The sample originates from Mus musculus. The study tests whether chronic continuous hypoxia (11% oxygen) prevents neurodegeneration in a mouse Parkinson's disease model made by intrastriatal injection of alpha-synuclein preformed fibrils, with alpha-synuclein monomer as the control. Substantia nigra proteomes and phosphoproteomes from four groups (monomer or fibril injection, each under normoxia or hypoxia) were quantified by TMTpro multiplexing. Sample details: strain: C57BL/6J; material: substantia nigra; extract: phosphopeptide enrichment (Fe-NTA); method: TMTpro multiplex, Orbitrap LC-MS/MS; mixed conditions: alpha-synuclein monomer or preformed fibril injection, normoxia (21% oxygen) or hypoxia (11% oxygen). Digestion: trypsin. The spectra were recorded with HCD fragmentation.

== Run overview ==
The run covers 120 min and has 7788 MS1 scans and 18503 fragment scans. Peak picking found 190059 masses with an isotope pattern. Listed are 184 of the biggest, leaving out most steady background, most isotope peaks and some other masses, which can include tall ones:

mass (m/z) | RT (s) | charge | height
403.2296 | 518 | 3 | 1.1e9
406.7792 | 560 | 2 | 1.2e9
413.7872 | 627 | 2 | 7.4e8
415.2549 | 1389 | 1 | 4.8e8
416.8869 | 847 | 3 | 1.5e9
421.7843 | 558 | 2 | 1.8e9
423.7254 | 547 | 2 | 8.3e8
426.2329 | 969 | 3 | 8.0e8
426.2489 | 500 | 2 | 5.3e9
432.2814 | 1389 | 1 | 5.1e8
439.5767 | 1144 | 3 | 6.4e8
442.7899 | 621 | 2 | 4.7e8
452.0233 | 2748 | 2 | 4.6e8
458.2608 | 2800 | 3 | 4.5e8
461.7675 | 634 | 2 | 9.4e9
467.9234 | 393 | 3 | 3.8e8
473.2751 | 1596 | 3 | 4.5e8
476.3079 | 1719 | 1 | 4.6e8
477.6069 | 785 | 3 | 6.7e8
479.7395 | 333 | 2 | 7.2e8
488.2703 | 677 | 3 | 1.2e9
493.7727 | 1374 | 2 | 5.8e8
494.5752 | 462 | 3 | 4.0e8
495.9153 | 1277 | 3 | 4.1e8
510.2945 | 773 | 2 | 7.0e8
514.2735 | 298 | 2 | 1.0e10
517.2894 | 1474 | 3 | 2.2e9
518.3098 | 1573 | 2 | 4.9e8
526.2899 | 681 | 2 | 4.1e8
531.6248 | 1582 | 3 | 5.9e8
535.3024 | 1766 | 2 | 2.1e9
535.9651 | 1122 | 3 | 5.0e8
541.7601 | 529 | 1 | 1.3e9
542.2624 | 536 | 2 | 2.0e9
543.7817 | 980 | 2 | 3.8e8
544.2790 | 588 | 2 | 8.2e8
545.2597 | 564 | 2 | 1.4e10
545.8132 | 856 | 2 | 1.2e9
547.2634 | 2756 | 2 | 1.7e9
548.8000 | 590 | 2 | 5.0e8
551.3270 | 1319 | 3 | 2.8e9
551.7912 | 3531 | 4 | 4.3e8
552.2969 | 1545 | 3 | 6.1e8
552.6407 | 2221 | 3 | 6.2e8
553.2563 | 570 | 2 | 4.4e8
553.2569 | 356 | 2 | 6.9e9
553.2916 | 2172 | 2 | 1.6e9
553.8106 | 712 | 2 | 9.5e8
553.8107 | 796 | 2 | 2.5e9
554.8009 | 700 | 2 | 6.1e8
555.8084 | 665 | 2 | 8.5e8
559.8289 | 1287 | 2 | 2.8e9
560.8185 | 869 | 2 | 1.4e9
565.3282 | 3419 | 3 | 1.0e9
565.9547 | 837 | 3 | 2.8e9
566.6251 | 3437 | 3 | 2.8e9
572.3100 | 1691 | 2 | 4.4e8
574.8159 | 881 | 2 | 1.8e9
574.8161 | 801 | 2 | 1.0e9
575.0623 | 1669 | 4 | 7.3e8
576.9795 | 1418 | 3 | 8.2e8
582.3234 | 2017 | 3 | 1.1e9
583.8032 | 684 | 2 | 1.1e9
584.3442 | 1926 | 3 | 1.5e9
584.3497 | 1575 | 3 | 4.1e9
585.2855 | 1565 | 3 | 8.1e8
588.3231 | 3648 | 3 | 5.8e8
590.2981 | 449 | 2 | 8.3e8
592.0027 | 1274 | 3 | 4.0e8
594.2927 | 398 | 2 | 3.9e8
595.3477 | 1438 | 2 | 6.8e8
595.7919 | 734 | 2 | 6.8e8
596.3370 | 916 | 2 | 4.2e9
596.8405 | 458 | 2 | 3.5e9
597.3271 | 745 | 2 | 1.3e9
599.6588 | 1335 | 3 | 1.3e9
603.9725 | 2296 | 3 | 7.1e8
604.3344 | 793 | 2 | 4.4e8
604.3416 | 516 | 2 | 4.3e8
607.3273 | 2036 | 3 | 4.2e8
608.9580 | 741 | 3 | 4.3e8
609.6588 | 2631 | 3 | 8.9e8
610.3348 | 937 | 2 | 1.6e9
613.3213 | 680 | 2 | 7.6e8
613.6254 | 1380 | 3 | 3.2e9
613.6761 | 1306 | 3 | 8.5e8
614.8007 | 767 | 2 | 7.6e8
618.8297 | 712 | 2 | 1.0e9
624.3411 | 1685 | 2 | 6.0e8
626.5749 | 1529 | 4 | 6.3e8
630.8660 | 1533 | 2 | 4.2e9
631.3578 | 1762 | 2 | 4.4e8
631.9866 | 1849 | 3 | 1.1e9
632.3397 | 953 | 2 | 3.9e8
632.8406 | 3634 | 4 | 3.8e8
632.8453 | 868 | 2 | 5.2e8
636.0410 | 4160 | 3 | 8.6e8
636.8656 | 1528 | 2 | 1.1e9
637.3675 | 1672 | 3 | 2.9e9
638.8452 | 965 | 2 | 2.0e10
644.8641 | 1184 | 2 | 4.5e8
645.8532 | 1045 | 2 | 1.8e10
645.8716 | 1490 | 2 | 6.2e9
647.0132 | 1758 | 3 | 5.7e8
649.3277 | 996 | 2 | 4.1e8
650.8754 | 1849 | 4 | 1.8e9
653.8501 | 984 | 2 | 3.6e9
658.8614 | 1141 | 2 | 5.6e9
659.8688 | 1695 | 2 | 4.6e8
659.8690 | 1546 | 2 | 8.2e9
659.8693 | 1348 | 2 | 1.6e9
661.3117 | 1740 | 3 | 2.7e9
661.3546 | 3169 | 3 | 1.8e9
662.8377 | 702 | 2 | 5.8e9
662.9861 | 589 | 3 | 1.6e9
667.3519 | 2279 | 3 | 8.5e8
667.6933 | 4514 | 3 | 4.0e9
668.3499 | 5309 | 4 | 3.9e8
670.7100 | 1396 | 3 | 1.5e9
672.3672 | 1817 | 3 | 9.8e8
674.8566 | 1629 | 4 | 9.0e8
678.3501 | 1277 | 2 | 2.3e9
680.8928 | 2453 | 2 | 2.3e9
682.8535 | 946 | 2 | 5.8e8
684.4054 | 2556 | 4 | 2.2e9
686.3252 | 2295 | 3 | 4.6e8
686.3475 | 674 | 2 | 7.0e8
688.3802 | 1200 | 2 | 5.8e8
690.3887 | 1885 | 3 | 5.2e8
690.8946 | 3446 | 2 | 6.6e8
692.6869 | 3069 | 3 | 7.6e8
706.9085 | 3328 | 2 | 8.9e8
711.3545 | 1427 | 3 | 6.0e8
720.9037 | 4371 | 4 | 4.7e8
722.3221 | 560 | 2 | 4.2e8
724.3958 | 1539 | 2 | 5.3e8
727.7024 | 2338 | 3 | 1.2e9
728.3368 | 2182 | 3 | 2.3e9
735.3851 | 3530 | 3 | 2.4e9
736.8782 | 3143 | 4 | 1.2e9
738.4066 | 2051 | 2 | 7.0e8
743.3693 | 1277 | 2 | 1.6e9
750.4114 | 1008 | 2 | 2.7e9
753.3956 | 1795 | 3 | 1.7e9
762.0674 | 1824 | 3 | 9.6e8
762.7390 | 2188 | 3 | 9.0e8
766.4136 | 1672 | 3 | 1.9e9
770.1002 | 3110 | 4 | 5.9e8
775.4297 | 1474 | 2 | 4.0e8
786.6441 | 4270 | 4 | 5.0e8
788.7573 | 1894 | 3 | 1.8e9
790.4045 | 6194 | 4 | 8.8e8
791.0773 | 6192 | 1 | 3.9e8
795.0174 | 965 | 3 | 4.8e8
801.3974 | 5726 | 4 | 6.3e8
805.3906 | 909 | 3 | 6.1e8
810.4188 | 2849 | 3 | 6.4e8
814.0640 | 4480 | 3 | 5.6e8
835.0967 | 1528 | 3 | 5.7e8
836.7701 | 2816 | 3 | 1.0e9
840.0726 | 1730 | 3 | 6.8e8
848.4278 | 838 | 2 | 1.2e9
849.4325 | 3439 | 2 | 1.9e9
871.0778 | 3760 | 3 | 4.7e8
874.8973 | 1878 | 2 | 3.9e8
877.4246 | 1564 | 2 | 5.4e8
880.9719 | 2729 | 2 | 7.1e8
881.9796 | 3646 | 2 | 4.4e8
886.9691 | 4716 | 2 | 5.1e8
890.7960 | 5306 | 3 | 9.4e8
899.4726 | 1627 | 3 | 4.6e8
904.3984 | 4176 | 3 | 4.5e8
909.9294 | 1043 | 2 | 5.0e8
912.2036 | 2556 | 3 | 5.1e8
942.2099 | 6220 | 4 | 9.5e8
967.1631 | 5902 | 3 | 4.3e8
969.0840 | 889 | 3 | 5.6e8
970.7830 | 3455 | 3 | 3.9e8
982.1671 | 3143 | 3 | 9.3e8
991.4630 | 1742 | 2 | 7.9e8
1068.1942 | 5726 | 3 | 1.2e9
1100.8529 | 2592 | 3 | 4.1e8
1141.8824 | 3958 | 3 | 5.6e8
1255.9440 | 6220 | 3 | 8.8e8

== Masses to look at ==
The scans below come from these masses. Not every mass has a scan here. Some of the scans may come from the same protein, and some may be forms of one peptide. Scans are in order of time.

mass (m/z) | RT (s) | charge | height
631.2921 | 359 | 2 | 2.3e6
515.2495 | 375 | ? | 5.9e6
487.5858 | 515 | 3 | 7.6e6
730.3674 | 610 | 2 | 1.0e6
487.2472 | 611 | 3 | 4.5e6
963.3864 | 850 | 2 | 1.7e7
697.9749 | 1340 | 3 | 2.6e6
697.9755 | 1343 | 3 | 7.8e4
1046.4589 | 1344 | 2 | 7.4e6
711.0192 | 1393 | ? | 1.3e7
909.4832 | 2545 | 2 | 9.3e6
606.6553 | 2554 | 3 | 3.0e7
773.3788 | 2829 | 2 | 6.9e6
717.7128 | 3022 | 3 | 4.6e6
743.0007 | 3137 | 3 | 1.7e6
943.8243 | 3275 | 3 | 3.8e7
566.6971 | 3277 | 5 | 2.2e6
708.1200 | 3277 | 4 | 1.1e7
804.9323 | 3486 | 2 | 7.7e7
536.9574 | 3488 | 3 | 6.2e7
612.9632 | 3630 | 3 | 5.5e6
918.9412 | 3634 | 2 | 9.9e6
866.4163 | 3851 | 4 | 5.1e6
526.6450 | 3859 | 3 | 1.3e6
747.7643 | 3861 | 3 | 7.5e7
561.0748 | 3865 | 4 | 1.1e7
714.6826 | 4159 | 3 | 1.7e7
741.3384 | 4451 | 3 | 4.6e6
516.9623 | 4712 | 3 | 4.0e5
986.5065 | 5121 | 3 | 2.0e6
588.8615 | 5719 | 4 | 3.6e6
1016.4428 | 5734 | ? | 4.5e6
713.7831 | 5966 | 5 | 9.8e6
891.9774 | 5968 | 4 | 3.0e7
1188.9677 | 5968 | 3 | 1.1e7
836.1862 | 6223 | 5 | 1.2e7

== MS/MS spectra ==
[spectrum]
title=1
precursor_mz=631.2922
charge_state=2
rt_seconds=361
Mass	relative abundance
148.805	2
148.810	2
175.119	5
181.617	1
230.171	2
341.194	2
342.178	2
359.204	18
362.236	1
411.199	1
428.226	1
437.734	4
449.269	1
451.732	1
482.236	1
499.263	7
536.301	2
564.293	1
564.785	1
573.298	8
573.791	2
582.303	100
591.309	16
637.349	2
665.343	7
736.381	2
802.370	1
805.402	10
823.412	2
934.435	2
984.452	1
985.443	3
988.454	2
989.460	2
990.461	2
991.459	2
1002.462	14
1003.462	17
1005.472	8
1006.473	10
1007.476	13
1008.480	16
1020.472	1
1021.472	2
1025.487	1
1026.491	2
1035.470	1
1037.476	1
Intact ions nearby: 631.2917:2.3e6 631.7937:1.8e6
Putative peptide: (tmtpro)-GSSEAS(ph)PSR
ID confidence: 99%
Source protein: Voltage-dependent calcium channel gamma-8 subunit (Cacng8, Q8VHW2)
Peak annotations:
ion	m/z
p-H3PO4 2+	582.303
y3	359.204
b6-H3PO4	805.402
y5-H3PO4	499.263
b4	665.343
y1	175.119
b5	736.381
a4	637.349
y3-NH3	342.178
b3	536.301
y3-H2O	341.194
y4-H3PO4	428.226
b1	362.236
b2	449.269
y8-H3PO4	802.370

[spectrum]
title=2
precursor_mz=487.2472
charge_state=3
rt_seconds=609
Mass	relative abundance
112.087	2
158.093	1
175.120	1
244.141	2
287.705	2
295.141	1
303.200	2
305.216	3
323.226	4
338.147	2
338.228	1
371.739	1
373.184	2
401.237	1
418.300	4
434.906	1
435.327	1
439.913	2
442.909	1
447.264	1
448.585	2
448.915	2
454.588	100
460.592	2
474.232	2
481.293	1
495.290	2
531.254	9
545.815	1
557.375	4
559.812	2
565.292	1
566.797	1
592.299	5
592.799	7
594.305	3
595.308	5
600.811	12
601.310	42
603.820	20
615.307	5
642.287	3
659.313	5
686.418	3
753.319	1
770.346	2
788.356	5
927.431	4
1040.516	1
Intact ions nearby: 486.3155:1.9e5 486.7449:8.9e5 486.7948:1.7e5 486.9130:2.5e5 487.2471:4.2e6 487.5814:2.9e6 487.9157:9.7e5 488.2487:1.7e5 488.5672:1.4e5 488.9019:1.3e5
Putative peptide: (tmtpro)-LREQGTES(ph)R
ID confidence: 99%
Source protein: Lamina-associated polypeptide 2, isoforms alpha/zeta (Tmpo, Q61033)
Peak annotations:
ion	m/z
p-H3PO4 3+	454.588
y5-H3PO4	531.254
y7-H3PO4	788.356
y6-H3PO4	659.313
b1	418.300
b2-NH3	557.375
cleaved tag	305.216
b3-NH3	686.418
y4-H3PO4	474.232
y3-H3PO4	373.184
y2-H3PO4	244.141
immonium R-NH3	112.087
b6 2+	495.290
b2 2+	287.705
b7 2+	559.812
y1	175.120
y1-NH3	158.093

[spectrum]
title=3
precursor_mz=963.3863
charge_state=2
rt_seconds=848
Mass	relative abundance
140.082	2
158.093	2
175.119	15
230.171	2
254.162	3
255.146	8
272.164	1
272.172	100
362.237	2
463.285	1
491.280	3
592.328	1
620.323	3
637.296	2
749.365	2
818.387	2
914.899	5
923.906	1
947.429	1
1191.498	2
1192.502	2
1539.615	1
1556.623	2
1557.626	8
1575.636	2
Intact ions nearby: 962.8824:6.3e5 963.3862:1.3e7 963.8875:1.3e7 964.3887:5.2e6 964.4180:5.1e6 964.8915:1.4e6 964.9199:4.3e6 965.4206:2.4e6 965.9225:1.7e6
Putative peptide: (tmtpro)-GEEES(ph)EEDSYDPR
ID confidence: 99%
Source protein: Protein bassoon (Bsn, O88737)
Peak annotations:
ion	m/z
y2	272.172
y1	175.119
y2-NH3	255.146
y2-H2O	254.162
b3	620.323
b2	491.280
y5	637.296
b8-H3PO4 iso1	1192.502
b4	749.365
y1-NH3	158.093
b1	362.237
b11-H3PO4	1556.623
b8-H3PO4	1191.498
b5-H3PO4	818.387
b6-H3PO4	947.429
a2	463.285
a3	592.328

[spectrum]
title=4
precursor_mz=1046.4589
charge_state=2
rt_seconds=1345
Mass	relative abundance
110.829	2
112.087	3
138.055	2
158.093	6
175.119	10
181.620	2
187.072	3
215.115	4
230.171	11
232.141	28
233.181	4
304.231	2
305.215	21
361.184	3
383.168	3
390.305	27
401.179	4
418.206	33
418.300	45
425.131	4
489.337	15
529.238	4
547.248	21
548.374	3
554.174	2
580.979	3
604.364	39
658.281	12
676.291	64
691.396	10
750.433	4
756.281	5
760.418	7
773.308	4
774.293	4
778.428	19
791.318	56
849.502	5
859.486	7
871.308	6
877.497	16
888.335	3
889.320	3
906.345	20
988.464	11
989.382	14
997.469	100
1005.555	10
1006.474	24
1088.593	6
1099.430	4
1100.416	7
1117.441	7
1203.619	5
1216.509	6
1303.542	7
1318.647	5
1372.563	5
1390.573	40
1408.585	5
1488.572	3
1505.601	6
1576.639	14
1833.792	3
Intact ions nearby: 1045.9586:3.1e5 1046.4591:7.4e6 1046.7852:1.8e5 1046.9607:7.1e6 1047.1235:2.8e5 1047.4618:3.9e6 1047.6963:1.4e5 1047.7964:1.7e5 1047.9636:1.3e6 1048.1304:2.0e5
Putative peptide: (tmtpro)-IADSSVQT(ph)DDEEGEGR
ID confidence: 99%
Source protein: Protein bassoon (Bsn, O88737)
Peak annotations:
ion	m/z
p-H3PO4 2+	997.469
y6	676.291
y7	791.318
b1	418.300
y13-H3PO4	1390.573
b3	604.364
y4	418.206
y2	232.141
a1	390.305
cleaved tag	305.215
y5	547.248
y8	906.345
b5	778.428
b6	877.497
b2	489.337
y9-H3PO4	989.382
y15-H3PO4	1576.639
y6-H2O	658.281
b4	691.396
b7	1005.555
y1	175.119
y10-H3PO4	1117.441
b6-H2O	859.486
b5-H2O	760.418
y12-H3PO4	1303.542
y14-H3PO4	1505.601
b8-H3PO4	1088.593
y11-H3PO4	1216.509
y1-NH3	158.093
b10-H3PO4	1318.647
b9-H3PO4	1203.619
a6	849.502
y2-NH3	215.115
a5	750.433
y7-NH3	774.293
y5-H2O	529.238
y7-H2O	773.308
y4-NH3	401.179
y8-NH3	889.320
y3	361.184
AD internal	187.072
immonium R-NH3	112.087
y8-H2O	888.335

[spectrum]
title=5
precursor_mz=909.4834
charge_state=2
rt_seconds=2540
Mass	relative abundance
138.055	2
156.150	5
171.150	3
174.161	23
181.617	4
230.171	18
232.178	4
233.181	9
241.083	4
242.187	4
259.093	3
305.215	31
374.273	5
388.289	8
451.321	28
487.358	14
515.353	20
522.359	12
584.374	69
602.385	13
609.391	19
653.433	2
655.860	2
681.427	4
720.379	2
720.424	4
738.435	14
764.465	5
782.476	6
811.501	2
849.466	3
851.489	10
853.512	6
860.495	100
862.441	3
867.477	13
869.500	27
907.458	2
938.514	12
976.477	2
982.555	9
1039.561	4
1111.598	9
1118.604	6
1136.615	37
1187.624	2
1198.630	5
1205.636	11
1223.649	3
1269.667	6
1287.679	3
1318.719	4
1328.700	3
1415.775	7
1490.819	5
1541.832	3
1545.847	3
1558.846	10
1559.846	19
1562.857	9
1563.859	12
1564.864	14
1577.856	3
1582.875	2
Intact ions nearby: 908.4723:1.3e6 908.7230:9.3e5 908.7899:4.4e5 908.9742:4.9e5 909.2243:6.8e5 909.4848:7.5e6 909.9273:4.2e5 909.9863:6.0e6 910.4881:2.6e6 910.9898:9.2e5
Putative peptide: (tmtpro)-PLS(ph)PTAEESAK(tmtpro)
ID confidence: 99%
Source protein: Protein bassoon (Bsn, O88737)
Peak annotations:
ion	m/z
p-H3PO4 2+	860.495
b3-H3PO4	584.374
y8	1136.615
cleaved tag	305.215
y1	451.321
b2	515.353
y3	609.391
y4	738.435
a2	487.358
y5	867.477
y2	522.359
y6	938.514
y9-H3PO4	1205.636
b7-H3PO4	982.555
b8-H3PO4	1111.598
b6-H3PO4	853.512
b5-H3PO4	782.476
y8-H2O	1118.604
b10-H3PO4	1269.667
b9-H3PO4	1198.630
a1	374.273
y7	1039.561
EE-H2O internal	241.083
b4-H3PO4	681.427
y10-H3PO4	1318.719
y4-H2O	720.424
y5-H2O	849.466
b5-H2O	862.441
EE internal	259.093

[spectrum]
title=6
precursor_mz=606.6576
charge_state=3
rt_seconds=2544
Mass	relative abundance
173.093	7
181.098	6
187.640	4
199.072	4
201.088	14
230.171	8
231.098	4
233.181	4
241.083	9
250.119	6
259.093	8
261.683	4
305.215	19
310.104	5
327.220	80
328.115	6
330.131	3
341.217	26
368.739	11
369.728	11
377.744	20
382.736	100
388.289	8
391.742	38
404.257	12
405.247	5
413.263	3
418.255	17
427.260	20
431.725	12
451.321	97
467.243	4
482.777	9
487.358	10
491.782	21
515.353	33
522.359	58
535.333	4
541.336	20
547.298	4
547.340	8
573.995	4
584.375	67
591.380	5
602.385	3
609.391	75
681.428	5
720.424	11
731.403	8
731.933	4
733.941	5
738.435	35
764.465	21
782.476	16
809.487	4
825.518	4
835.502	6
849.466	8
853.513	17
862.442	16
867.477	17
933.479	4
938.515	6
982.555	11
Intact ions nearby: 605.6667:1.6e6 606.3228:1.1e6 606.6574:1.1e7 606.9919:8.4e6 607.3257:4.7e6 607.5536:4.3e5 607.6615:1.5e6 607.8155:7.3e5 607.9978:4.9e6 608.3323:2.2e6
The same neutral mass as scan 5, in a different charge state and at about the same time. The peaks in common include scan 5's b2, y1, y2, y3, y4, y5 and y6.
Putative peptide: (tmtpro)-PLS(ph)PTAEESAK(tmtpro)
ID confidence: 99%
Source protein: Protein bassoon (Bsn, O88737)
Peak annotations:
ion	m/z
y1	451.321
y3	609.391
b3-H3PO4	584.375
y2	522.359
y4	738.435
b2	515.353
cleaved tag	305.215
b6-H3PO4	853.513
y5	867.477
b5-H3PO4	782.476
b5-H2O	862.442
AE internal	201.088
y4-H2O	720.424
b7-H3PO4	982.555
a2	487.358
EE-H2O internal	241.083
EE internal	259.093
y5-H2O	849.466
TA internal	173.093
y6	938.515
b4-H3PO4	681.428
y3-H2O	591.380
b6-H2O	933.479
EE-CO internal	231.098
y2 2+	261.683
p-H3PO4 3+	573.995
AEE internal	330.131

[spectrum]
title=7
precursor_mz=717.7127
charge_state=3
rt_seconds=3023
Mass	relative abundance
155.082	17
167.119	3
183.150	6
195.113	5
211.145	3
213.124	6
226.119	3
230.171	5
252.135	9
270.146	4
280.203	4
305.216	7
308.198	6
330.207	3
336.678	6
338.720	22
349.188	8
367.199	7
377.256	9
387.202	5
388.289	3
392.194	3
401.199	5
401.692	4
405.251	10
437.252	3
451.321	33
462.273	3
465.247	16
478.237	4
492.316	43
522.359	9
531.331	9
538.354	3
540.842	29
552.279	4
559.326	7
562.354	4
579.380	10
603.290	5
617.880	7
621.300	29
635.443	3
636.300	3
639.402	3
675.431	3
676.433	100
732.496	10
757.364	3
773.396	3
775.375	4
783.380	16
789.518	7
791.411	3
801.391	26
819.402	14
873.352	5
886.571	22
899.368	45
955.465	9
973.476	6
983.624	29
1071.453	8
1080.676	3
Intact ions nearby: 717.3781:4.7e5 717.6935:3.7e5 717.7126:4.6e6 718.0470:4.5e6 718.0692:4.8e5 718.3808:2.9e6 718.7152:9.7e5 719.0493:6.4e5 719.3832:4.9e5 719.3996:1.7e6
Putative peptide: (tmtpro)-C(cam)SS(ph)PTPGPPPLPQK(tmtpro)
ID confidence: 95%
Source protein: Liprin-beta-2 (Ppfibp2, O35711)
Peak annotations:
ion	m/z
y3	676.433
b5-H2O	899.368
y6 2+	492.316
y1	451.321
y7 2+	540.842
y6	983.624
b3-H3PO4	621.300
y5	886.571
y3 2+	338.720
PG internal	155.082
b1	465.247
b5-H3PO4	819.402
y2	579.380
PPPL internal	405.251
PGP internal	252.135
PGPP internal	349.188
b7	1071.453
y4	789.518
PGPPPL internal	559.326
y9 2+	617.880
cleaved tag	305.216
PL-CO internal	183.150
PPL internal	308.198
b7-H3PO4	973.476
PP internal	195.113
y2-NH3	562.354
b2	552.279
a1	437.252
y3-NH3 2+	330.207
PL internal	211.145
y7	1080.676
PP-CO internal	167.119
PQ internal	226.119

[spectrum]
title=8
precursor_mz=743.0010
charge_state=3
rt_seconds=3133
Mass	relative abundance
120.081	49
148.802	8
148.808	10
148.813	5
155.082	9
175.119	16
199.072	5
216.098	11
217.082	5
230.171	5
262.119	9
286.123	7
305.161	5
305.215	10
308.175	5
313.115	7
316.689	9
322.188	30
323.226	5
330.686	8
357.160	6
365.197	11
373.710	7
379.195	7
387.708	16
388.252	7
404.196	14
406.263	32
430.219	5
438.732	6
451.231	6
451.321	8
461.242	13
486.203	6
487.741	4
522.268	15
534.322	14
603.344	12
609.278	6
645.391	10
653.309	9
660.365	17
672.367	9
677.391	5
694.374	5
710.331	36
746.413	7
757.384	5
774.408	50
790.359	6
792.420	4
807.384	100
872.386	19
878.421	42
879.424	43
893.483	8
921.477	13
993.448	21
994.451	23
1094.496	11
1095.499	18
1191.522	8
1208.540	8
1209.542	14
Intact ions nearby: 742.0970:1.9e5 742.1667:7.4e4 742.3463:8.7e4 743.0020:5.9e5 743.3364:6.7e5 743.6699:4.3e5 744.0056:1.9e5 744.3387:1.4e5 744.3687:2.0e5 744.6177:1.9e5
Putative peptide: (tmtpro)-TQS(ph)GNFNTDAPGMAEFR
ID confidence: 99%
Source protein: Liprin-beta-2 (Ppfibp2, O35711)
Peak annotations:
ion	m/z
y7	807.384
b5-H3PO4	774.408
immonium F	120.081
y8 iso1	879.424
y8	878.421
y6	710.331
b1	406.263
y2	322.188
y9 iso1	994.451
y9	993.448
b5	872.386
b4-H3PO4	660.365
y1	175.119
y4	522.268
y7 2+	404.196
b2	534.322
b6-H3PO4	921.477
b3-H3PO4	603.344
y10	1094.496
NT internal	216.098
cleaved tag	305.215
PG internal	155.082
NF internal	262.119
y5	653.309
y11-NH3	1191.522
y11	1208.540
PGM internal	286.123
y3	451.231
y7-NH3	790.359
APGM internal	357.160
PGMAE internal	486.203
y2-NH3	305.161
TD internal	217.082
TD-H2O internal	199.072

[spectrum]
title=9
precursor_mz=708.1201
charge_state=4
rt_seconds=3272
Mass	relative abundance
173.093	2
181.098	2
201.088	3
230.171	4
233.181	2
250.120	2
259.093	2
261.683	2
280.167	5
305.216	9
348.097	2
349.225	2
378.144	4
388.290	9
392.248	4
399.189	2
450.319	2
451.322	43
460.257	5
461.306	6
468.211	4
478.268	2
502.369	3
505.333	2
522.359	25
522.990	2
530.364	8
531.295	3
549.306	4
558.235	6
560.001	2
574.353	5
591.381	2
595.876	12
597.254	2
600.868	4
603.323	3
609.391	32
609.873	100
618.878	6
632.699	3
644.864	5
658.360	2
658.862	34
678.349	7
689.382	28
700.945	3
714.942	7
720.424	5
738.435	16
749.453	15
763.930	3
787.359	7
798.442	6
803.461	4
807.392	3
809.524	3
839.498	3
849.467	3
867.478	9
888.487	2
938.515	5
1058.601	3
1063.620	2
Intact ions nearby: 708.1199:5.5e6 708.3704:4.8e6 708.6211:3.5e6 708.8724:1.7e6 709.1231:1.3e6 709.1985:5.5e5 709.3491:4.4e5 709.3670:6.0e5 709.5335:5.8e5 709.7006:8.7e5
Compared with scan 5, the neutral mass is about 1011.50 Da heavier. The peaks in common include that scan's y1, y2, y3, y4, y5 and y6.
Putative peptide: (tmtpro)-SLS(ph)DPK(tmtpro)PLS(ph)PTAEESAK(tmtpro)
ID confidence: 98%
Source protein: Protein bassoon (Bsn, O88737)
Peak annotations:
ion	m/z
b6-H3PO4 2+	609.873
y1	451.322
b6 2+	658.862
y3	609.391
b4-H3PO4	689.382
y2	522.359
y4	738.435
cleaved tag	305.216
y5	867.478
PK(tmtpro) internal	530.364
b8-H3PO4 2+	714.942
b4	787.359
b9-H3PO4 2+	798.442
y4-H2O	720.424
b3-H3PO4	574.353
y6	938.515
PLS(ph) internal	378.144
b1	392.248
b8 2+	763.930
y5-H2O	849.467
AE internal	201.088
y9-H3PO4 2+	603.323
PK(tmtpro)-CO internal	502.369
PTAE internal	399.189
TA internal	173.093
b2	505.333
y3-H2O	591.381
y2 2+	261.683
EE internal	259.093

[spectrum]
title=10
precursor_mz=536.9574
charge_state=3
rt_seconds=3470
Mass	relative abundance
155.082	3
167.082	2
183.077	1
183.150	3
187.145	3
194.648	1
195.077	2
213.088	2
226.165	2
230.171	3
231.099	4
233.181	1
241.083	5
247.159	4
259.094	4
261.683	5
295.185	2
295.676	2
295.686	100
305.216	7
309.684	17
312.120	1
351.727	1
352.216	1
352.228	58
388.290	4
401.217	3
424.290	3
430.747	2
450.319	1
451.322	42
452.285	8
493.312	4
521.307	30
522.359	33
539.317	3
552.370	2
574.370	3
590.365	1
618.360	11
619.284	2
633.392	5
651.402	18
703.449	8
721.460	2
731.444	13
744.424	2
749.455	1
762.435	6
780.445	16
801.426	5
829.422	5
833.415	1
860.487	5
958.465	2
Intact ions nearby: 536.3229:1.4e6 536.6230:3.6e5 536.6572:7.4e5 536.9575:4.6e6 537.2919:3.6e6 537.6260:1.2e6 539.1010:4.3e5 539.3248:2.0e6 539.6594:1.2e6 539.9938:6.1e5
Putative peptide: (tmtpro)-FS(ph)PIEEAK(tmtpro)
ID confidence: 99%
Source protein: Protein bassoon (Bsn, O88737)
Peak annotations:
ion	m/z
y1	451.322
y2	522.359
b2-H3PO4	521.307
y3	651.402
y4	780.445
b4-H3PO4	731.444
b3-H3PO4	618.360
b1	452.285
cleaved tag	305.216
y4-H2O	762.435
EE-H2O internal	241.083
b4	829.422
a4	801.426
y2 2+	261.683
b5-H3PO4	860.487
y3-H2O	633.392
EE internal	259.094
EE-CO internal	231.099
a1	424.290
y1 2+	226.165
b2	619.284
b5	958.465

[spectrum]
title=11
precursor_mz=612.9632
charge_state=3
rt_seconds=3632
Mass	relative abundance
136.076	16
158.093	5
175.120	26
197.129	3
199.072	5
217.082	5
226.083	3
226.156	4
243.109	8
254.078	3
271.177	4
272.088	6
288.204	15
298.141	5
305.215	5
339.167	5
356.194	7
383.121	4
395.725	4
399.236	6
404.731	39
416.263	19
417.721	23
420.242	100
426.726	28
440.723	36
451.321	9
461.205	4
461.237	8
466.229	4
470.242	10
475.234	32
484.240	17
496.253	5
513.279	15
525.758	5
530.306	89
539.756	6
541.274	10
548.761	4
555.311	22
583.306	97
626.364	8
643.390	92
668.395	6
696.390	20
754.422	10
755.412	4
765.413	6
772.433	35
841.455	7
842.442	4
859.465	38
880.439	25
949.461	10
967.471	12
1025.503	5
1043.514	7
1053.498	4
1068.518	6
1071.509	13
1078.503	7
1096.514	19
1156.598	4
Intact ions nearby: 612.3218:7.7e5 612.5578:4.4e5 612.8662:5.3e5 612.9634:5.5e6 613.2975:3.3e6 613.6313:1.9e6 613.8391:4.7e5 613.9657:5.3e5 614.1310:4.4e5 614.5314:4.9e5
Putative peptide: (tmtpro)-DYLS(ph)DSELNQLR
ID confidence: 99%
Source protein: Protein bassoon (Bsn, O88737)
Peak annotations:
ion	m/z
b1	420.242
b2	583.306
y5	643.390
y4	530.306
y7	859.465
y6	772.433
y1	175.120
b5-H3PO4	880.439
a2	555.311
b3	696.390
b7-H3PO4	1096.514
y3	416.263
immonium Y	136.076
y2	288.204
y4-NH3	513.279
b6-H3PO4	967.471
y6-H2O	754.422
y5-NH3	626.364
NQ internal	243.109
LNQ internal	356.194
y9-H3PO4	1043.514
y7-H2O	841.455
y3-NH3	399.236
b4-H3PO4	765.413
a3	668.395
SE-H2O internal	199.072
SE internal	217.082
cleaved tag	305.215
y1-NH3	158.093
y2-NH3	271.177
y7-NH3	842.442
y10-H3PO4	1156.598
y6-NH3	755.412

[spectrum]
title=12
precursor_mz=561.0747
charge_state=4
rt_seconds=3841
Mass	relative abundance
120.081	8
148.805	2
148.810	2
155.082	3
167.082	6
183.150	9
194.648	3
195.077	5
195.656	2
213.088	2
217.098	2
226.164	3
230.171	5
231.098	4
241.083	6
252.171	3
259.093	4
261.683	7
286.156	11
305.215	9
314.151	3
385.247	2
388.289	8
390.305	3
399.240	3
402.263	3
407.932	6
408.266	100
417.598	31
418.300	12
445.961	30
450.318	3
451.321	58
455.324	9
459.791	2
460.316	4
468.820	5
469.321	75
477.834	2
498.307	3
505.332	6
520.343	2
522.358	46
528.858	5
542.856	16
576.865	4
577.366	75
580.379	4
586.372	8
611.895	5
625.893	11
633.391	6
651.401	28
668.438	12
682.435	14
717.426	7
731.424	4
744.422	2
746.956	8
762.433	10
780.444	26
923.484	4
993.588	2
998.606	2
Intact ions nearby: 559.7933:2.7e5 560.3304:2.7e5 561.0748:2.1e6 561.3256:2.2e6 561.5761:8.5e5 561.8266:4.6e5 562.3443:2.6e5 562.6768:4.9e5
Compared with scan 10, the neutral mass is about 632.42 Da heavier. Shared peaks include that scan's y1, y1 2+, y2, y2 2+, y3 and y4.
Putative peptide: (tmtpro)-ISK(tmtpro)FS(ph)PIEEAK(tmtpro)
ID confidence: 99%
Source protein: Protein bassoon (Bsn, O88737)
Peak annotations:
ion	m/z
b3 2+	469.321
b5-H3PO4 2+	577.366
y1	451.321
y2	522.358
y3	651.401
y4	780.444
b4 2+	542.856
b7-H3PO4 2+	682.435
b1	418.300
b6-H3PO4 2+	625.893
y4-H2O	762.433
cleaved tag	305.215
b8-H3PO4 2+	746.956
immonium F	120.081
y2 2+	261.683
b2	505.332
y3-H2O	633.391
EE-H2O internal	241.083
EE internal	259.093
b7 2+	731.424
EE-CO internal	231.098
K(tmtpro)F internal	580.379
b3-H2O 2+	460.316
y1 2+	226.164
a1	390.305
SK(tmtpro) internal	520.343

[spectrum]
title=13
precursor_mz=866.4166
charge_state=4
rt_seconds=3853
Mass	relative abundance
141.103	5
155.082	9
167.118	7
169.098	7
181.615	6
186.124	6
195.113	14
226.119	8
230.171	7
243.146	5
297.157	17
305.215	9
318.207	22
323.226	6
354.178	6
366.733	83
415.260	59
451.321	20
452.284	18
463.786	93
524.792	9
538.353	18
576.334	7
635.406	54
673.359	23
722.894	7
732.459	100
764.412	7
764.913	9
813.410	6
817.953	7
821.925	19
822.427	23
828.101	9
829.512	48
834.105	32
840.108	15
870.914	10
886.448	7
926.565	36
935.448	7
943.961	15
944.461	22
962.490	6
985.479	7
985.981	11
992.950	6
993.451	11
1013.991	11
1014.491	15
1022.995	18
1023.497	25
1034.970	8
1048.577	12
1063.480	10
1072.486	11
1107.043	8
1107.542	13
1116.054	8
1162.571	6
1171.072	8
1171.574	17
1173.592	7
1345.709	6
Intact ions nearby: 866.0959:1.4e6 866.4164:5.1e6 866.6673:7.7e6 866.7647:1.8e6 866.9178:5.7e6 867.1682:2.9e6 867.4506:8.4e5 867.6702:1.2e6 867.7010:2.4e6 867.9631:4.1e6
Putative peptide: (tmtpro)-FPVREDLS(ph)DVT(ph)DEDTGPAQPPPPSK(tmtpro)
ID confidence: 99%
Source protein: Rab-like protein 6 (Rabl6, Q5U3K5)
Peak annotations:
ion	m/z
y4	732.459
y6 2+	463.786
y4 2+	366.733
y5 2+	415.260
y3	635.406
y5	829.512
y6	926.565
b9-H3PO4 2+	673.359
y3 2+	318.207
y1	451.321
b1	452.284
y2	538.353
PAQ internal	297.157
PP internal	195.113
b6	1048.577
b14-H3PO4 2+ iso1	993.451
b12-H3PO4 2+	870.914
GP internal	155.082
b6 2+	524.792
cleaved tag	305.215
QP internal	226.119
PA internal	169.098
b10-H3PO4 2+	722.894
PP-CO internal	167.118
b14-H3PO4 2+	992.950
GPAQ internal	354.178
b9-H3PO4	1345.709
PA-CO internal	141.103

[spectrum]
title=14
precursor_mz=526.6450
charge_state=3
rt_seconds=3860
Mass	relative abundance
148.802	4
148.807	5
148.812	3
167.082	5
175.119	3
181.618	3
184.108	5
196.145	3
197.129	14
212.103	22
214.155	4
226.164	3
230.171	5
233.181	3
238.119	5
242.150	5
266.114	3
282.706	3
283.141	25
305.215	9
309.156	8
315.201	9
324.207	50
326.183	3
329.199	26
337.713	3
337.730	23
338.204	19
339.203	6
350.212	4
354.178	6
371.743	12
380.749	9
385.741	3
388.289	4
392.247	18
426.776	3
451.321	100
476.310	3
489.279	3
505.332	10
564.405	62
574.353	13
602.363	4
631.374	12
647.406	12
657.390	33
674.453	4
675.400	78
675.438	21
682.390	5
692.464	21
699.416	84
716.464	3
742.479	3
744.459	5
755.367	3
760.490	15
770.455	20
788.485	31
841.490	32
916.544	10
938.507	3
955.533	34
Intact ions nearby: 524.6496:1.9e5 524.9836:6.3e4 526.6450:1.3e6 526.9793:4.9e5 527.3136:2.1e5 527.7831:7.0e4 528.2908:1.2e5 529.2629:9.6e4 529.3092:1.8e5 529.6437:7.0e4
Putative peptide: (tmtpro)-SIS(ph)TIQLK(tmtpro)
ID confidence: 90%
Runners-up: (tmtpro)-SIST(ph)IQLK(tmtpro) (5%)
Too few site-determining ions to place the modification firmly.
Source protein: Zinc transporter ZIP12 (Slc39a12, Q5FWH7)
Peak annotations for the leading candidate:
ion	m/z
y1	451.321
b4-H3PO4	675.400
y2	564.405
b5-H3PO4	788.485
y3-NH3	675.438
y3	692.464
b1	392.247
b3-H3PO4	574.353
b2	505.332
b6-H3PO4	916.544
cleaved tag	305.215
y3-H2O	674.453
b4-H2O	755.367
y2 2+	282.706
y1 2+	226.164

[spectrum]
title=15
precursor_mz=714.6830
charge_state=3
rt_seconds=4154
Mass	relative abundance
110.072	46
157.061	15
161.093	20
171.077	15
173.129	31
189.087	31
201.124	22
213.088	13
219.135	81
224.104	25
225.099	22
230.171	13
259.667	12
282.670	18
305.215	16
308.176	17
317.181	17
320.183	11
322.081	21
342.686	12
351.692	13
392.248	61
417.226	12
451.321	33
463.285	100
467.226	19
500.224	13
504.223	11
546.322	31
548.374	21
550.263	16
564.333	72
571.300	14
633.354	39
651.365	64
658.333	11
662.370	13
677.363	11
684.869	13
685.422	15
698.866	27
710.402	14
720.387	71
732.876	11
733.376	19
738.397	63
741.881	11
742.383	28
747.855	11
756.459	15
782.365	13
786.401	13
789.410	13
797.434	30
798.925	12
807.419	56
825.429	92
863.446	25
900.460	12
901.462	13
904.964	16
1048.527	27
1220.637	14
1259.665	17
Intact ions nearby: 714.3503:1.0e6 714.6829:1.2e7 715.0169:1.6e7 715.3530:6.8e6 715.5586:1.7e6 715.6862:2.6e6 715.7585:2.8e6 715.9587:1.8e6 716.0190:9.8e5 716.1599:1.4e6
Putative peptide: (tmtpro)-SATSSSPGS(ph)PIHSLETSL
ID confidence: 50%
Runners-up: (tmtpro)-SATSSSPGS(ph)PLHSLETSL (50%)
Leucine and isoleucine cannot be told apart here.
Source protein: Plasma membrane calcium-transporting ATPase 1 (Atp2b1, G5E829) (or a close relative)
Peak annotations for the leading candidate:
ion	m/z
b2	463.285
b6	825.429
y2	219.135
b3	564.333
b5-H2O	720.387
b4	651.365
b5	738.397
b1	392.248
b6-H2O	807.419
immonium H	110.072
b4-H2O	633.354
b3-H2O	546.322
TS internal	189.087
a6	797.434
b9-H3PO4	1048.527
HS internal	225.099
y2-H2O	201.124
PGS(ph) internal	322.081
TS-CO internal	161.093
HSLE internal	467.226
cleaved tag	305.215
TS-H2O internal	171.077
a5	710.402
y7	786.401
b13-H3PO4 2+	741.881
PIHSLE internal	677.363
y3	320.183

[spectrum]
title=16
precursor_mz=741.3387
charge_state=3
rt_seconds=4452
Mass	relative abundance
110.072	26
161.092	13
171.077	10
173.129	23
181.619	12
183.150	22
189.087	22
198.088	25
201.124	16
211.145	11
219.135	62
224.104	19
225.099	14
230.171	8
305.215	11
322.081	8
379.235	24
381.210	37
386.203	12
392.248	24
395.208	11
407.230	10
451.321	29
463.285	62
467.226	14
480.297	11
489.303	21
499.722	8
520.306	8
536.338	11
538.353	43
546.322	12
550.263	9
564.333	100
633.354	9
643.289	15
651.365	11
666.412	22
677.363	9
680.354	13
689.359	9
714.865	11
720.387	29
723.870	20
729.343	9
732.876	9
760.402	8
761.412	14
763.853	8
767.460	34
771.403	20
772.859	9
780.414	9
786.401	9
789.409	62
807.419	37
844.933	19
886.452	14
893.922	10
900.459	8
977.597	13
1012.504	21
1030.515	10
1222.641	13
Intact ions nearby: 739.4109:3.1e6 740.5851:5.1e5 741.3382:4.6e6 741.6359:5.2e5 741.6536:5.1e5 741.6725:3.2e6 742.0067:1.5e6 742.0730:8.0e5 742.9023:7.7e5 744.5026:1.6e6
Putative peptide: (tmtpro)-SATSSS(ph)PGS(ph)PIHSLETSL
ID confidence: 55%
Runners-up: (tmtpro)-SATSS(ph)SPGS(ph)PIHSLETSL (30%)
Too few site-determining ions to place the modification firmly.
Source protein: Plasma membrane calcium-transporting ATPase 1 (Atp2b1, G5E829) (or a close relative)
Peak annotations for the leading candidate:
ion	m/z
b3	564.333
y2	219.135
b2	463.285
b6-H3PO4	807.419
b5-H2O	720.387
immonium H	110.072
b1	392.248
y2-H2O	201.124
HSLE internal	467.226
b3-H2O	546.322
a3	536.338
b4	651.365
cleaved tag	305.215
PIHSLE internal	677.363
y7	786.401
b4-H2O	633.354
S(ph)PG internal	322.081

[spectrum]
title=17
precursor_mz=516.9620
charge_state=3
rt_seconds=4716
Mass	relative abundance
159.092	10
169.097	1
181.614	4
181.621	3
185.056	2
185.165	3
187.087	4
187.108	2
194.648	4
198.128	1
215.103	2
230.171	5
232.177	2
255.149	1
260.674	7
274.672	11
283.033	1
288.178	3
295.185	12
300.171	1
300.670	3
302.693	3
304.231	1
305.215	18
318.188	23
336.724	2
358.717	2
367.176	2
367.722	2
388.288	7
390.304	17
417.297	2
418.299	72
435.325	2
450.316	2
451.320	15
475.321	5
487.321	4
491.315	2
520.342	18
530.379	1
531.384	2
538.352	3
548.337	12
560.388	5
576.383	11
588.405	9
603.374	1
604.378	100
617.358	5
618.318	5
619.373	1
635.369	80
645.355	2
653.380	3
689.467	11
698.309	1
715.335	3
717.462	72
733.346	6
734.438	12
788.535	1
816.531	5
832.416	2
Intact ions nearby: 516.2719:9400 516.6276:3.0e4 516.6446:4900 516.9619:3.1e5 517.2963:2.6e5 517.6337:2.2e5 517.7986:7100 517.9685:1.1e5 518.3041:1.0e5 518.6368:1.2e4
Putative peptide: (tmtpro)-IWLVDS(ph)K(tmtpro)
ID confidence: 99%
Source protein: NADP-dependent malic enzyme (Me1, P06801)
Peak annotations:
ion	m/z
b2	604.378
y3-H3PO4	635.369
b1	418.299
b3	717.462
y3-H3PO4 2+	318.188
y2-H3PO4	520.342
cleaved tag	305.215
a1	390.304
y1	451.320
y4-H3PO4	734.438
a2	576.383
a3	689.467
immonium W	159.092
y2-H3PO4 2+	260.674
y3	733.346
b4	816.531
y2	618.318
y3-H2O	715.335
VD-CO internal	187.108
VD internal	215.103
y3 2+	367.176
y4-H3PO4 2+	367.722
y4	832.416
a4	788.535
WL internal	300.171
DS(ph) internal	283.033

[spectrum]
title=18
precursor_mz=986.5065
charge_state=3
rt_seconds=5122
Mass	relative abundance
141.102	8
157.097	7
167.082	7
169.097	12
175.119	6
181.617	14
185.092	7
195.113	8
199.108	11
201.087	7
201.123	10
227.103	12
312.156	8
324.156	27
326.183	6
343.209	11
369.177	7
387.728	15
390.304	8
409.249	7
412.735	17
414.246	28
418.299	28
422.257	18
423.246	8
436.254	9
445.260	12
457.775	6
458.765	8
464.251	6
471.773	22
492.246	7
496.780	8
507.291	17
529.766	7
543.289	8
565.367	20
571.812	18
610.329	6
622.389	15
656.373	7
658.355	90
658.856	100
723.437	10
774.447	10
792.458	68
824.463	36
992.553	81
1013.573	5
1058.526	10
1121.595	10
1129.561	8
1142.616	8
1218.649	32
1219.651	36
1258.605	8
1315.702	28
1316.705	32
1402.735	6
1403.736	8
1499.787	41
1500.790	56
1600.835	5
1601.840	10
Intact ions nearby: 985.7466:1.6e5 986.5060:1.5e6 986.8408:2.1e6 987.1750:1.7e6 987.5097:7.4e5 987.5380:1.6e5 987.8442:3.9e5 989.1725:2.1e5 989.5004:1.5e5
Putative peptide: (tmtpro)-LFGTS(ph)PAAEVTPSPPEPAPALEAPAR
ID confidence: 98%
Source protein: Rab-like protein 6 (Rabl6, Q5U3K5)
Peak annotations:
ion	m/z
y13 2+ iso1	658.856
y13 2+	658.355
y10	992.553
b5-H3PO4	792.458
y15 iso1	1500.790
y15	1499.787
y8	824.463
y12 iso1	1219.651
y12	1218.649
y13 iso1	1316.705
y4	414.246
y13	1315.702
b1	418.299
PPE internal	324.156
b2	565.367
y8 2+	412.735
b3	622.389
PE internal	227.103
PA internal	169.097
y3	343.209
TP internal	199.108
b4	723.437
y11	1121.595
y16 iso1	1601.840
b7	1058.526
VT internal	201.123
a1	390.304
y5	543.289
y14 iso1	1403.736
PP internal	195.113
PA-CO internal	141.102
b8	1129.561
b9	1258.605
y10 2+	496.780
y6	656.373
AE internal	201.087
PS-CO internal	157.097
PS-H2O internal	167.082
PS internal	185.092
PPEPA internal	492.246
PAAE internal	369.177
y3-NH3	326.183
y14	1402.735
y1	175.119
y16	1600.835

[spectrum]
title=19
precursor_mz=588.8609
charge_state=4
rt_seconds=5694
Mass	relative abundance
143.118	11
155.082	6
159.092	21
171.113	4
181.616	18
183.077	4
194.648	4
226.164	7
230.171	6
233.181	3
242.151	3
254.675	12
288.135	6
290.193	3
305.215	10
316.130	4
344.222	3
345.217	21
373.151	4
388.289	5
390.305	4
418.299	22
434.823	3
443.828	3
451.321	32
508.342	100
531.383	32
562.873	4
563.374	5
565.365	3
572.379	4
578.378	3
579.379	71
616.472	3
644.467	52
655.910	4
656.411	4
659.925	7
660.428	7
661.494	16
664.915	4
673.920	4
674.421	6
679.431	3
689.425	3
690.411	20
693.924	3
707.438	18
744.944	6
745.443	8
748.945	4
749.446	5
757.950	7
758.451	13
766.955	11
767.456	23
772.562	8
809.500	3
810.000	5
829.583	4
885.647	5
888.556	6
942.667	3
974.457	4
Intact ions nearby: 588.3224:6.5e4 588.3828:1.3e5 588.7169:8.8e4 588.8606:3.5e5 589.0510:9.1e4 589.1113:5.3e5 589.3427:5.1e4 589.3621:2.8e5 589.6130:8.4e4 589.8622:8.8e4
Putative peptide: unassigned

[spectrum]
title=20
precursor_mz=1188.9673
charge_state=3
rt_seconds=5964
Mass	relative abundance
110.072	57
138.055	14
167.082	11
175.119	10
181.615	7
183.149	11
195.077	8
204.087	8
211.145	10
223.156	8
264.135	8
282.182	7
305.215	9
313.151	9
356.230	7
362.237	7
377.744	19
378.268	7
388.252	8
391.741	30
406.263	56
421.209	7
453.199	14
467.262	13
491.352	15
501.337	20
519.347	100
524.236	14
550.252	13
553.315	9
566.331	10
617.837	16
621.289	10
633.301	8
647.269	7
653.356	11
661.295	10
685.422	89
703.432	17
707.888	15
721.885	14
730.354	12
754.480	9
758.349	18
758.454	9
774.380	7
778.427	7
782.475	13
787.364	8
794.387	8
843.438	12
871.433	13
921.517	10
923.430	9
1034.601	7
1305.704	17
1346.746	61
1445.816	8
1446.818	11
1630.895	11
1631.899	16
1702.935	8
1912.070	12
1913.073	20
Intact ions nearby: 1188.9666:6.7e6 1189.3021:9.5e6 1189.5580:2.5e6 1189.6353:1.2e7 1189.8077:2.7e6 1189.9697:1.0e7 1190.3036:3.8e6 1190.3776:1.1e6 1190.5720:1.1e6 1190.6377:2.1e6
Putative peptide: (tmtpro)-TLPS(ph)PPPEEAHLPLAGQVPSQLYAASLLQR
ID confidence: 90%
Source protein: Protein bassoon (Bsn, O88737)
Peak annotations:
ion	m/z
b2	519.347
b4-H3PO4	685.422
y12	1346.746
immonium H	110.072
b1	406.263
y18 iso1	1913.073
b2-H2O	501.337
b10-H3PO4	1305.704
y15 iso1	1631.899
a2	491.352
b11-H3PO4 2+	721.885
PPEE internal	453.199
PPEEA internal	524.236
PLAGQ internal	467.262
b5-H3PO4	782.475
PPPEE internal	550.252
y18	1912.070
y15	1630.895
LP-CO internal	183.149
y13 iso1	1446.818
y1	175.119
PLAGQV internal	566.331
PPPEEA internal	621.289
LP internal	211.145
y8	921.517
PPEEAH internal	661.295
PSQ internal	313.151
y7	758.454
cleaved tag	305.215
y13	1445.816
PPPE internal	421.209
PLA internal	282.182
a1	378.268
y9	1034.601
b12-H3PO4 2+	778.427

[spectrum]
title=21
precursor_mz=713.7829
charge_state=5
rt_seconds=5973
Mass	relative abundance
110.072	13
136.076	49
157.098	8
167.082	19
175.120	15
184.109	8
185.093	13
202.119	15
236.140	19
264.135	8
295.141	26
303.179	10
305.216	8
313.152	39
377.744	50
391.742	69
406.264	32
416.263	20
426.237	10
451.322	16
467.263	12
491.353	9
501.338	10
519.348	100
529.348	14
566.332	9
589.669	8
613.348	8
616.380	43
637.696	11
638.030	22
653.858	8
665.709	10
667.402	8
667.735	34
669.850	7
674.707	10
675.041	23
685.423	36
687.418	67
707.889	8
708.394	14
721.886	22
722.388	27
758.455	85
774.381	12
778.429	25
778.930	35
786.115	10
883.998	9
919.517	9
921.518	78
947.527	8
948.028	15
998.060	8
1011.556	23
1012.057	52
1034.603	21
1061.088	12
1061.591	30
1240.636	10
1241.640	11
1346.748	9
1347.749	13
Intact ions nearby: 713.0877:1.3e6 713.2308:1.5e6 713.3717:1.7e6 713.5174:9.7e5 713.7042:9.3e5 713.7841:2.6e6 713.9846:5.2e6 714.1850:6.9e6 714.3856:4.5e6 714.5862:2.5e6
The same neutral mass as scan 20, in a different charge state and at about the same time. Recurring here: that scan's b1, b2, y1, y7, y8, y9 and y12.
Putative peptide: (tmtpro)-TLPS(ph)PPPEEAHLPLAGQVPSQLYAASLLQR
ID confidence: 99%
Source protein: Protein bassoon (Bsn, O88737)
Peak annotations:
ion	m/z
b2	519.348
y7	758.455
y8	921.518
y6	687.418
b17-H3PO4 2+ iso1	1012.057
immonium Y	136.076
y5	616.380
PSQ internal	313.152
b4-H3PO4	685.423
y14-NH3 2+	778.930
b1	406.264
b18-H3PO4 2+ iso1	1061.591
b11-H3PO4 2+ iso1	722.388
PSQ-H2O internal	295.141
b12-H3PO4 2+	778.429
b17-H3PO4 2+	1011.556
b11-H3PO4 2+	721.886
y9	1034.603
y3	416.263
PS-H2O internal	167.082
y18-NH3 2+	948.028
y1	175.120
y4	529.348
y12 iso1	1347.749
immonium H	110.072
PS internal	185.093
PLAGQ internal	467.263
b18-H3PO4 2+	1061.088
PSQL internal	426.237
b2-H2O	501.338
y2	303.179
PLAGQV internal	566.332
a2	491.353
y12	1346.748
b16-H3PO4 2+	947.527
PS-CO internal	157.098
cleaved tag	305.216

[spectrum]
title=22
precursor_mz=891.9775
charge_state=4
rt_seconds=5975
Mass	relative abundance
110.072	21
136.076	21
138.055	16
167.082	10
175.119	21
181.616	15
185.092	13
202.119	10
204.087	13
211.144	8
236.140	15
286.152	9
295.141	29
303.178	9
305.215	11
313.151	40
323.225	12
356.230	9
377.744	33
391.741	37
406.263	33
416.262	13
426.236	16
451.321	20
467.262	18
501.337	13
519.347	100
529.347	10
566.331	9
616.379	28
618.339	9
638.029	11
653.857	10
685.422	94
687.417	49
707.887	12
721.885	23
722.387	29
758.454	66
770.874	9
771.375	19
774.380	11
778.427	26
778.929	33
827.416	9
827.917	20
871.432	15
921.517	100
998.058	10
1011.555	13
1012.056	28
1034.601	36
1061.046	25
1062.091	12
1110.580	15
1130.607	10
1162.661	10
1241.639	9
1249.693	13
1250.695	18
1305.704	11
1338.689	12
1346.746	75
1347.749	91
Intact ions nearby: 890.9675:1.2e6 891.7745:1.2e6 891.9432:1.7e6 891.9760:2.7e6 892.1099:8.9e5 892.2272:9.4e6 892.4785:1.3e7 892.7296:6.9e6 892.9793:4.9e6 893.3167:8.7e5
Same neutral mass as scan 20, in a different charge state and at about the same time. The peaks in common include scan 20's b1, b2, y1, y7, y8, y9 and y12.
Putative peptide: (tmtpro)-TLPS(ph)PPPEEAHLPLAGQVPSQLYAASLLQR
ID confidence: 99%
Source protein: Protein bassoon (Bsn, O88737)
Peak annotations:
ion	m/z
b2	519.347
y8	921.517
b4-H3PO4	685.422
y12 iso1	1347.749
y12	1346.746
y7	758.454
y6	687.417
PSQ internal	313.151
y9	1034.601
y14-NH3 2+	778.929
b1	406.263
PSQ-H2O internal	295.141
b11-H3PO4 2+ iso1	722.387
y5	616.379
b17-H3PO4 2+ iso1	1012.056
b12-H3PO4 2+	778.427
b11-H3PO4 2+	721.885
immonium Y	136.076
immonium H	110.072
y1	175.119
y11 iso1	1250.695
PLAGQ internal	467.262
PSQL internal	426.236
y3	416.262
y11	1249.693
PS internal	185.092
b17-H3PO4 2+	1011.555
b2-H2O	501.337
b10-H3PO4	1305.704
cleaved tag	305.215
PS-H2O internal	167.082
y10	1162.661
y4	529.347
y2	303.178
b12 2+	827.416
y2-NH3	286.152
b11 2+	770.874
PLAGQV internal	566.331
LP internal	211.144

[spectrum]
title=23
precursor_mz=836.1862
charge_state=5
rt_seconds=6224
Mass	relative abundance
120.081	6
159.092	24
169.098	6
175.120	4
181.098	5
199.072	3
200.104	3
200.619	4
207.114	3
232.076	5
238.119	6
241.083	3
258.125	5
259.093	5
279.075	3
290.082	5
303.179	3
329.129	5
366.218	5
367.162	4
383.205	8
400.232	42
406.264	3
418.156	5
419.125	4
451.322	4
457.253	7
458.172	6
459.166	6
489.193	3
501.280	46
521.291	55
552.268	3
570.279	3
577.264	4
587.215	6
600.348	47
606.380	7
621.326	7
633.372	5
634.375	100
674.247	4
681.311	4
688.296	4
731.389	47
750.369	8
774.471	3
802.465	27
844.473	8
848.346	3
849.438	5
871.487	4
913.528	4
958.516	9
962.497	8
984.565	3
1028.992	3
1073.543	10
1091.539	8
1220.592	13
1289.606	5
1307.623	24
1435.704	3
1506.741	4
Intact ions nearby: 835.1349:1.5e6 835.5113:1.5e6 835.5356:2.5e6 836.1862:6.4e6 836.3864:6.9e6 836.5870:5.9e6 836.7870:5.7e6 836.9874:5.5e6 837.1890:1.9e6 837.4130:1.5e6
Putative peptide: (tmtpro)-TDIPAC(cam)EES(ph)PTPTLEEVC(cam)AWAQSFDNLMVTPAGR
ID confidence: 80%
Runners-up: (tmtpro)-TDIPAC(cam)EESPT(ph)PTLEEVC(cam)AWAQSFDNLMVTPAGR (15%)
Too few site-determining ions to place the modification firmly.
Source protein: Regulator of G-protein signaling 20 (Rgs20, Q9QZB1)
Peak annotations for the leading candidate:
ion	m/z
b3	634.375
b2	521.291
y7	731.389
y6	600.348
y5	501.280
y4	400.232
b5	802.465
immonium W	159.092
b8	1220.592
y10	1073.543
y9	958.516
y8	844.473
y4-NH3	383.205
b6	962.497
b7	1091.539
a3	606.380
PAC(cam)EE internal	587.215
PAC(cam)E internal	458.172
immonium F	120.081
PA internal	169.098
PAC(cam) internal	329.129
EE internal	259.093
b9-H3PO4	1289.606
C(cam)AW internal	418.156
AW internal	258.125
AC(cam) internal	232.076
C(cam)E internal	290.082
y1	175.120
y4 2+	200.619
C(cam)EE internal	419.125
y14	1506.741
b1	406.264
C(cam)AWA internal	489.193
AQ internal	200.104
PTLEE internal	570.279
y13	1435.704
y3	303.179
a5	774.471
EE-H2O internal	241.083

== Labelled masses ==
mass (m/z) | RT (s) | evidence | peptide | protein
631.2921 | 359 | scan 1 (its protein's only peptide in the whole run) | (tmtpro)-GSSEAS(ph)PSR | Cacng8 (rests on one peptide)
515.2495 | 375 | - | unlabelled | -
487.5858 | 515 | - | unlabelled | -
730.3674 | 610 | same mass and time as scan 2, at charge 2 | (tmtpro)-LREQGTES(ph)R | Tmpo
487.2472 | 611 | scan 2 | (tmtpro)-LREQGTES(ph)R | Tmpo
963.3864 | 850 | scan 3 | (tmtpro)-GEEES(ph)EEDSYDPR | Bsn
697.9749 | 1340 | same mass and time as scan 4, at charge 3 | (tmtpro)-IADSSVQT(ph)DDEEGEGR | Bsn
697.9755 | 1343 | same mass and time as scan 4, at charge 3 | (tmtpro)-IADSSVQT(ph)DDEEGEGR | Bsn
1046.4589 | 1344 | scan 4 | (tmtpro)-IADSSVQT(ph)DDEEGEGR | Bsn
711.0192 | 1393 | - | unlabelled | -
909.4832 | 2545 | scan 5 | (tmtpro)-PLS(ph)PTAEESAK(tmtpro) | Bsn
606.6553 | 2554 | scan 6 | (tmtpro)-PLS(ph)PTAEESAK(tmtpro) | Bsn
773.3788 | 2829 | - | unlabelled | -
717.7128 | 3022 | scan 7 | (tmtpro)-C(cam)SS(ph)PTPGPPPLPQK(tmtpro) | Ppfibp2
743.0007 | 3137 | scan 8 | (tmtpro)-TQS(ph)GNFNTDAPGMAEFR | Ppfibp2
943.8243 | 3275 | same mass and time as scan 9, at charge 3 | (tmtpro)-SLS(ph)DPK(tmtpro)PLS(ph)PTAEESAK(tmtpro) | Bsn
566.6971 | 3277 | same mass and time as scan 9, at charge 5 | (tmtpro)-SLS(ph)DPK(tmtpro)PLS(ph)PTAEESAK(tmtpro) | Bsn
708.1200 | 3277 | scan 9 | (tmtpro)-SLS(ph)DPK(tmtpro)PLS(ph)PTAEESAK(tmtpro) | Bsn
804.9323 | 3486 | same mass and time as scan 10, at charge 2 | (tmtpro)-FS(ph)PIEEAK(tmtpro) | Bsn
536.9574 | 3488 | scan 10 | (tmtpro)-FS(ph)PIEEAK(tmtpro) | Bsn
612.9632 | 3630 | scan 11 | (tmtpro)-DYLS(ph)DSELNQLR | Bsn
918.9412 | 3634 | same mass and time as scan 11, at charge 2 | (tmtpro)-DYLS(ph)DSELNQLR | Bsn
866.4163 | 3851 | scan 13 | (tmtpro)-FPVREDLS(ph)DVT(ph)DEDTGPAQPPPPSK(tmtpro) | Rabl6
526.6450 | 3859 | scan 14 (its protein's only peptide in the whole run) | (tmtpro)-SIS(ph)TIQLK(tmtpro) (site uncertain) | Slc39a12 (rests on one peptide)
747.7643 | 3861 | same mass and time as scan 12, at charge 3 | (tmtpro)-ISK(tmtpro)FS(ph)PIEEAK(tmtpro) | Bsn
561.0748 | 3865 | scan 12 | (tmtpro)-ISK(tmtpro)FS(ph)PIEEAK(tmtpro) | Bsn
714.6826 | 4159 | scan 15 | (tmtpro)-SATSSSPGS(ph)PIHSLETSL (I or L uncertain) | Atp2b1 (or a close relative)
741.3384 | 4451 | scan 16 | (tmtpro)-SATSSS(ph)PGS(ph)PIHSLETSL (site uncertain) | Atp2b1 (or a close relative)
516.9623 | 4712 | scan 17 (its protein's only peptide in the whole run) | (tmtpro)-IWLVDS(ph)K(tmtpro) | Me1 (rests on one peptide)
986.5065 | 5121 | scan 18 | (tmtpro)-LFGTS(ph)PAAEVTPSPPEPAPALEAPAR | Rabl6
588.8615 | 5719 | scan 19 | unlabelled | -
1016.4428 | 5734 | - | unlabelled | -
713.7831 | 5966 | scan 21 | (tmtpro)-TLPS(ph)PPPEEAHLPLAGQVPSQLYAASLLQR | Bsn
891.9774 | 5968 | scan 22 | (tmtpro)-TLPS(ph)PPPEEAHLPLAGQVPSQLYAASLLQR | Bsn
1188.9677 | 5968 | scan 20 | (tmtpro)-TLPS(ph)PPPEEAHLPLAGQVPSQLYAASLLQR | Bsn
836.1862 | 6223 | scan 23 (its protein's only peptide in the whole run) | (tmtpro)-TDIPAC(cam)EES(ph)PTPTLEEVC(cam)AWAQSFDNLMVTPAGR (site uncertain) | Rgs20 (rests on one peptide)

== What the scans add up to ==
- Scans 3, 4, 5, 6, 9, 10, 11, 12, 20, 21 and 22: 8 peptides of Protein bassoon (Bsn, O88737). These scans cover residues 2588-2603, 2858-2874, 2905-2934, 3019-3030, 3297-3309 and 3378-3388 of its 3942 residues.
- Scans 7 and 8: 2 peptides of Liprin-beta-2 (Ppfibp2, O35711). These scans cover residues 360-373 and 516-532 of its 882 residues.
- Scans 13 and 18: 2 peptides of Rab-like protein 6 (Rabl6, Q5U3K5). These scans cover residues 373-398 and 587-611 of its 725 residues.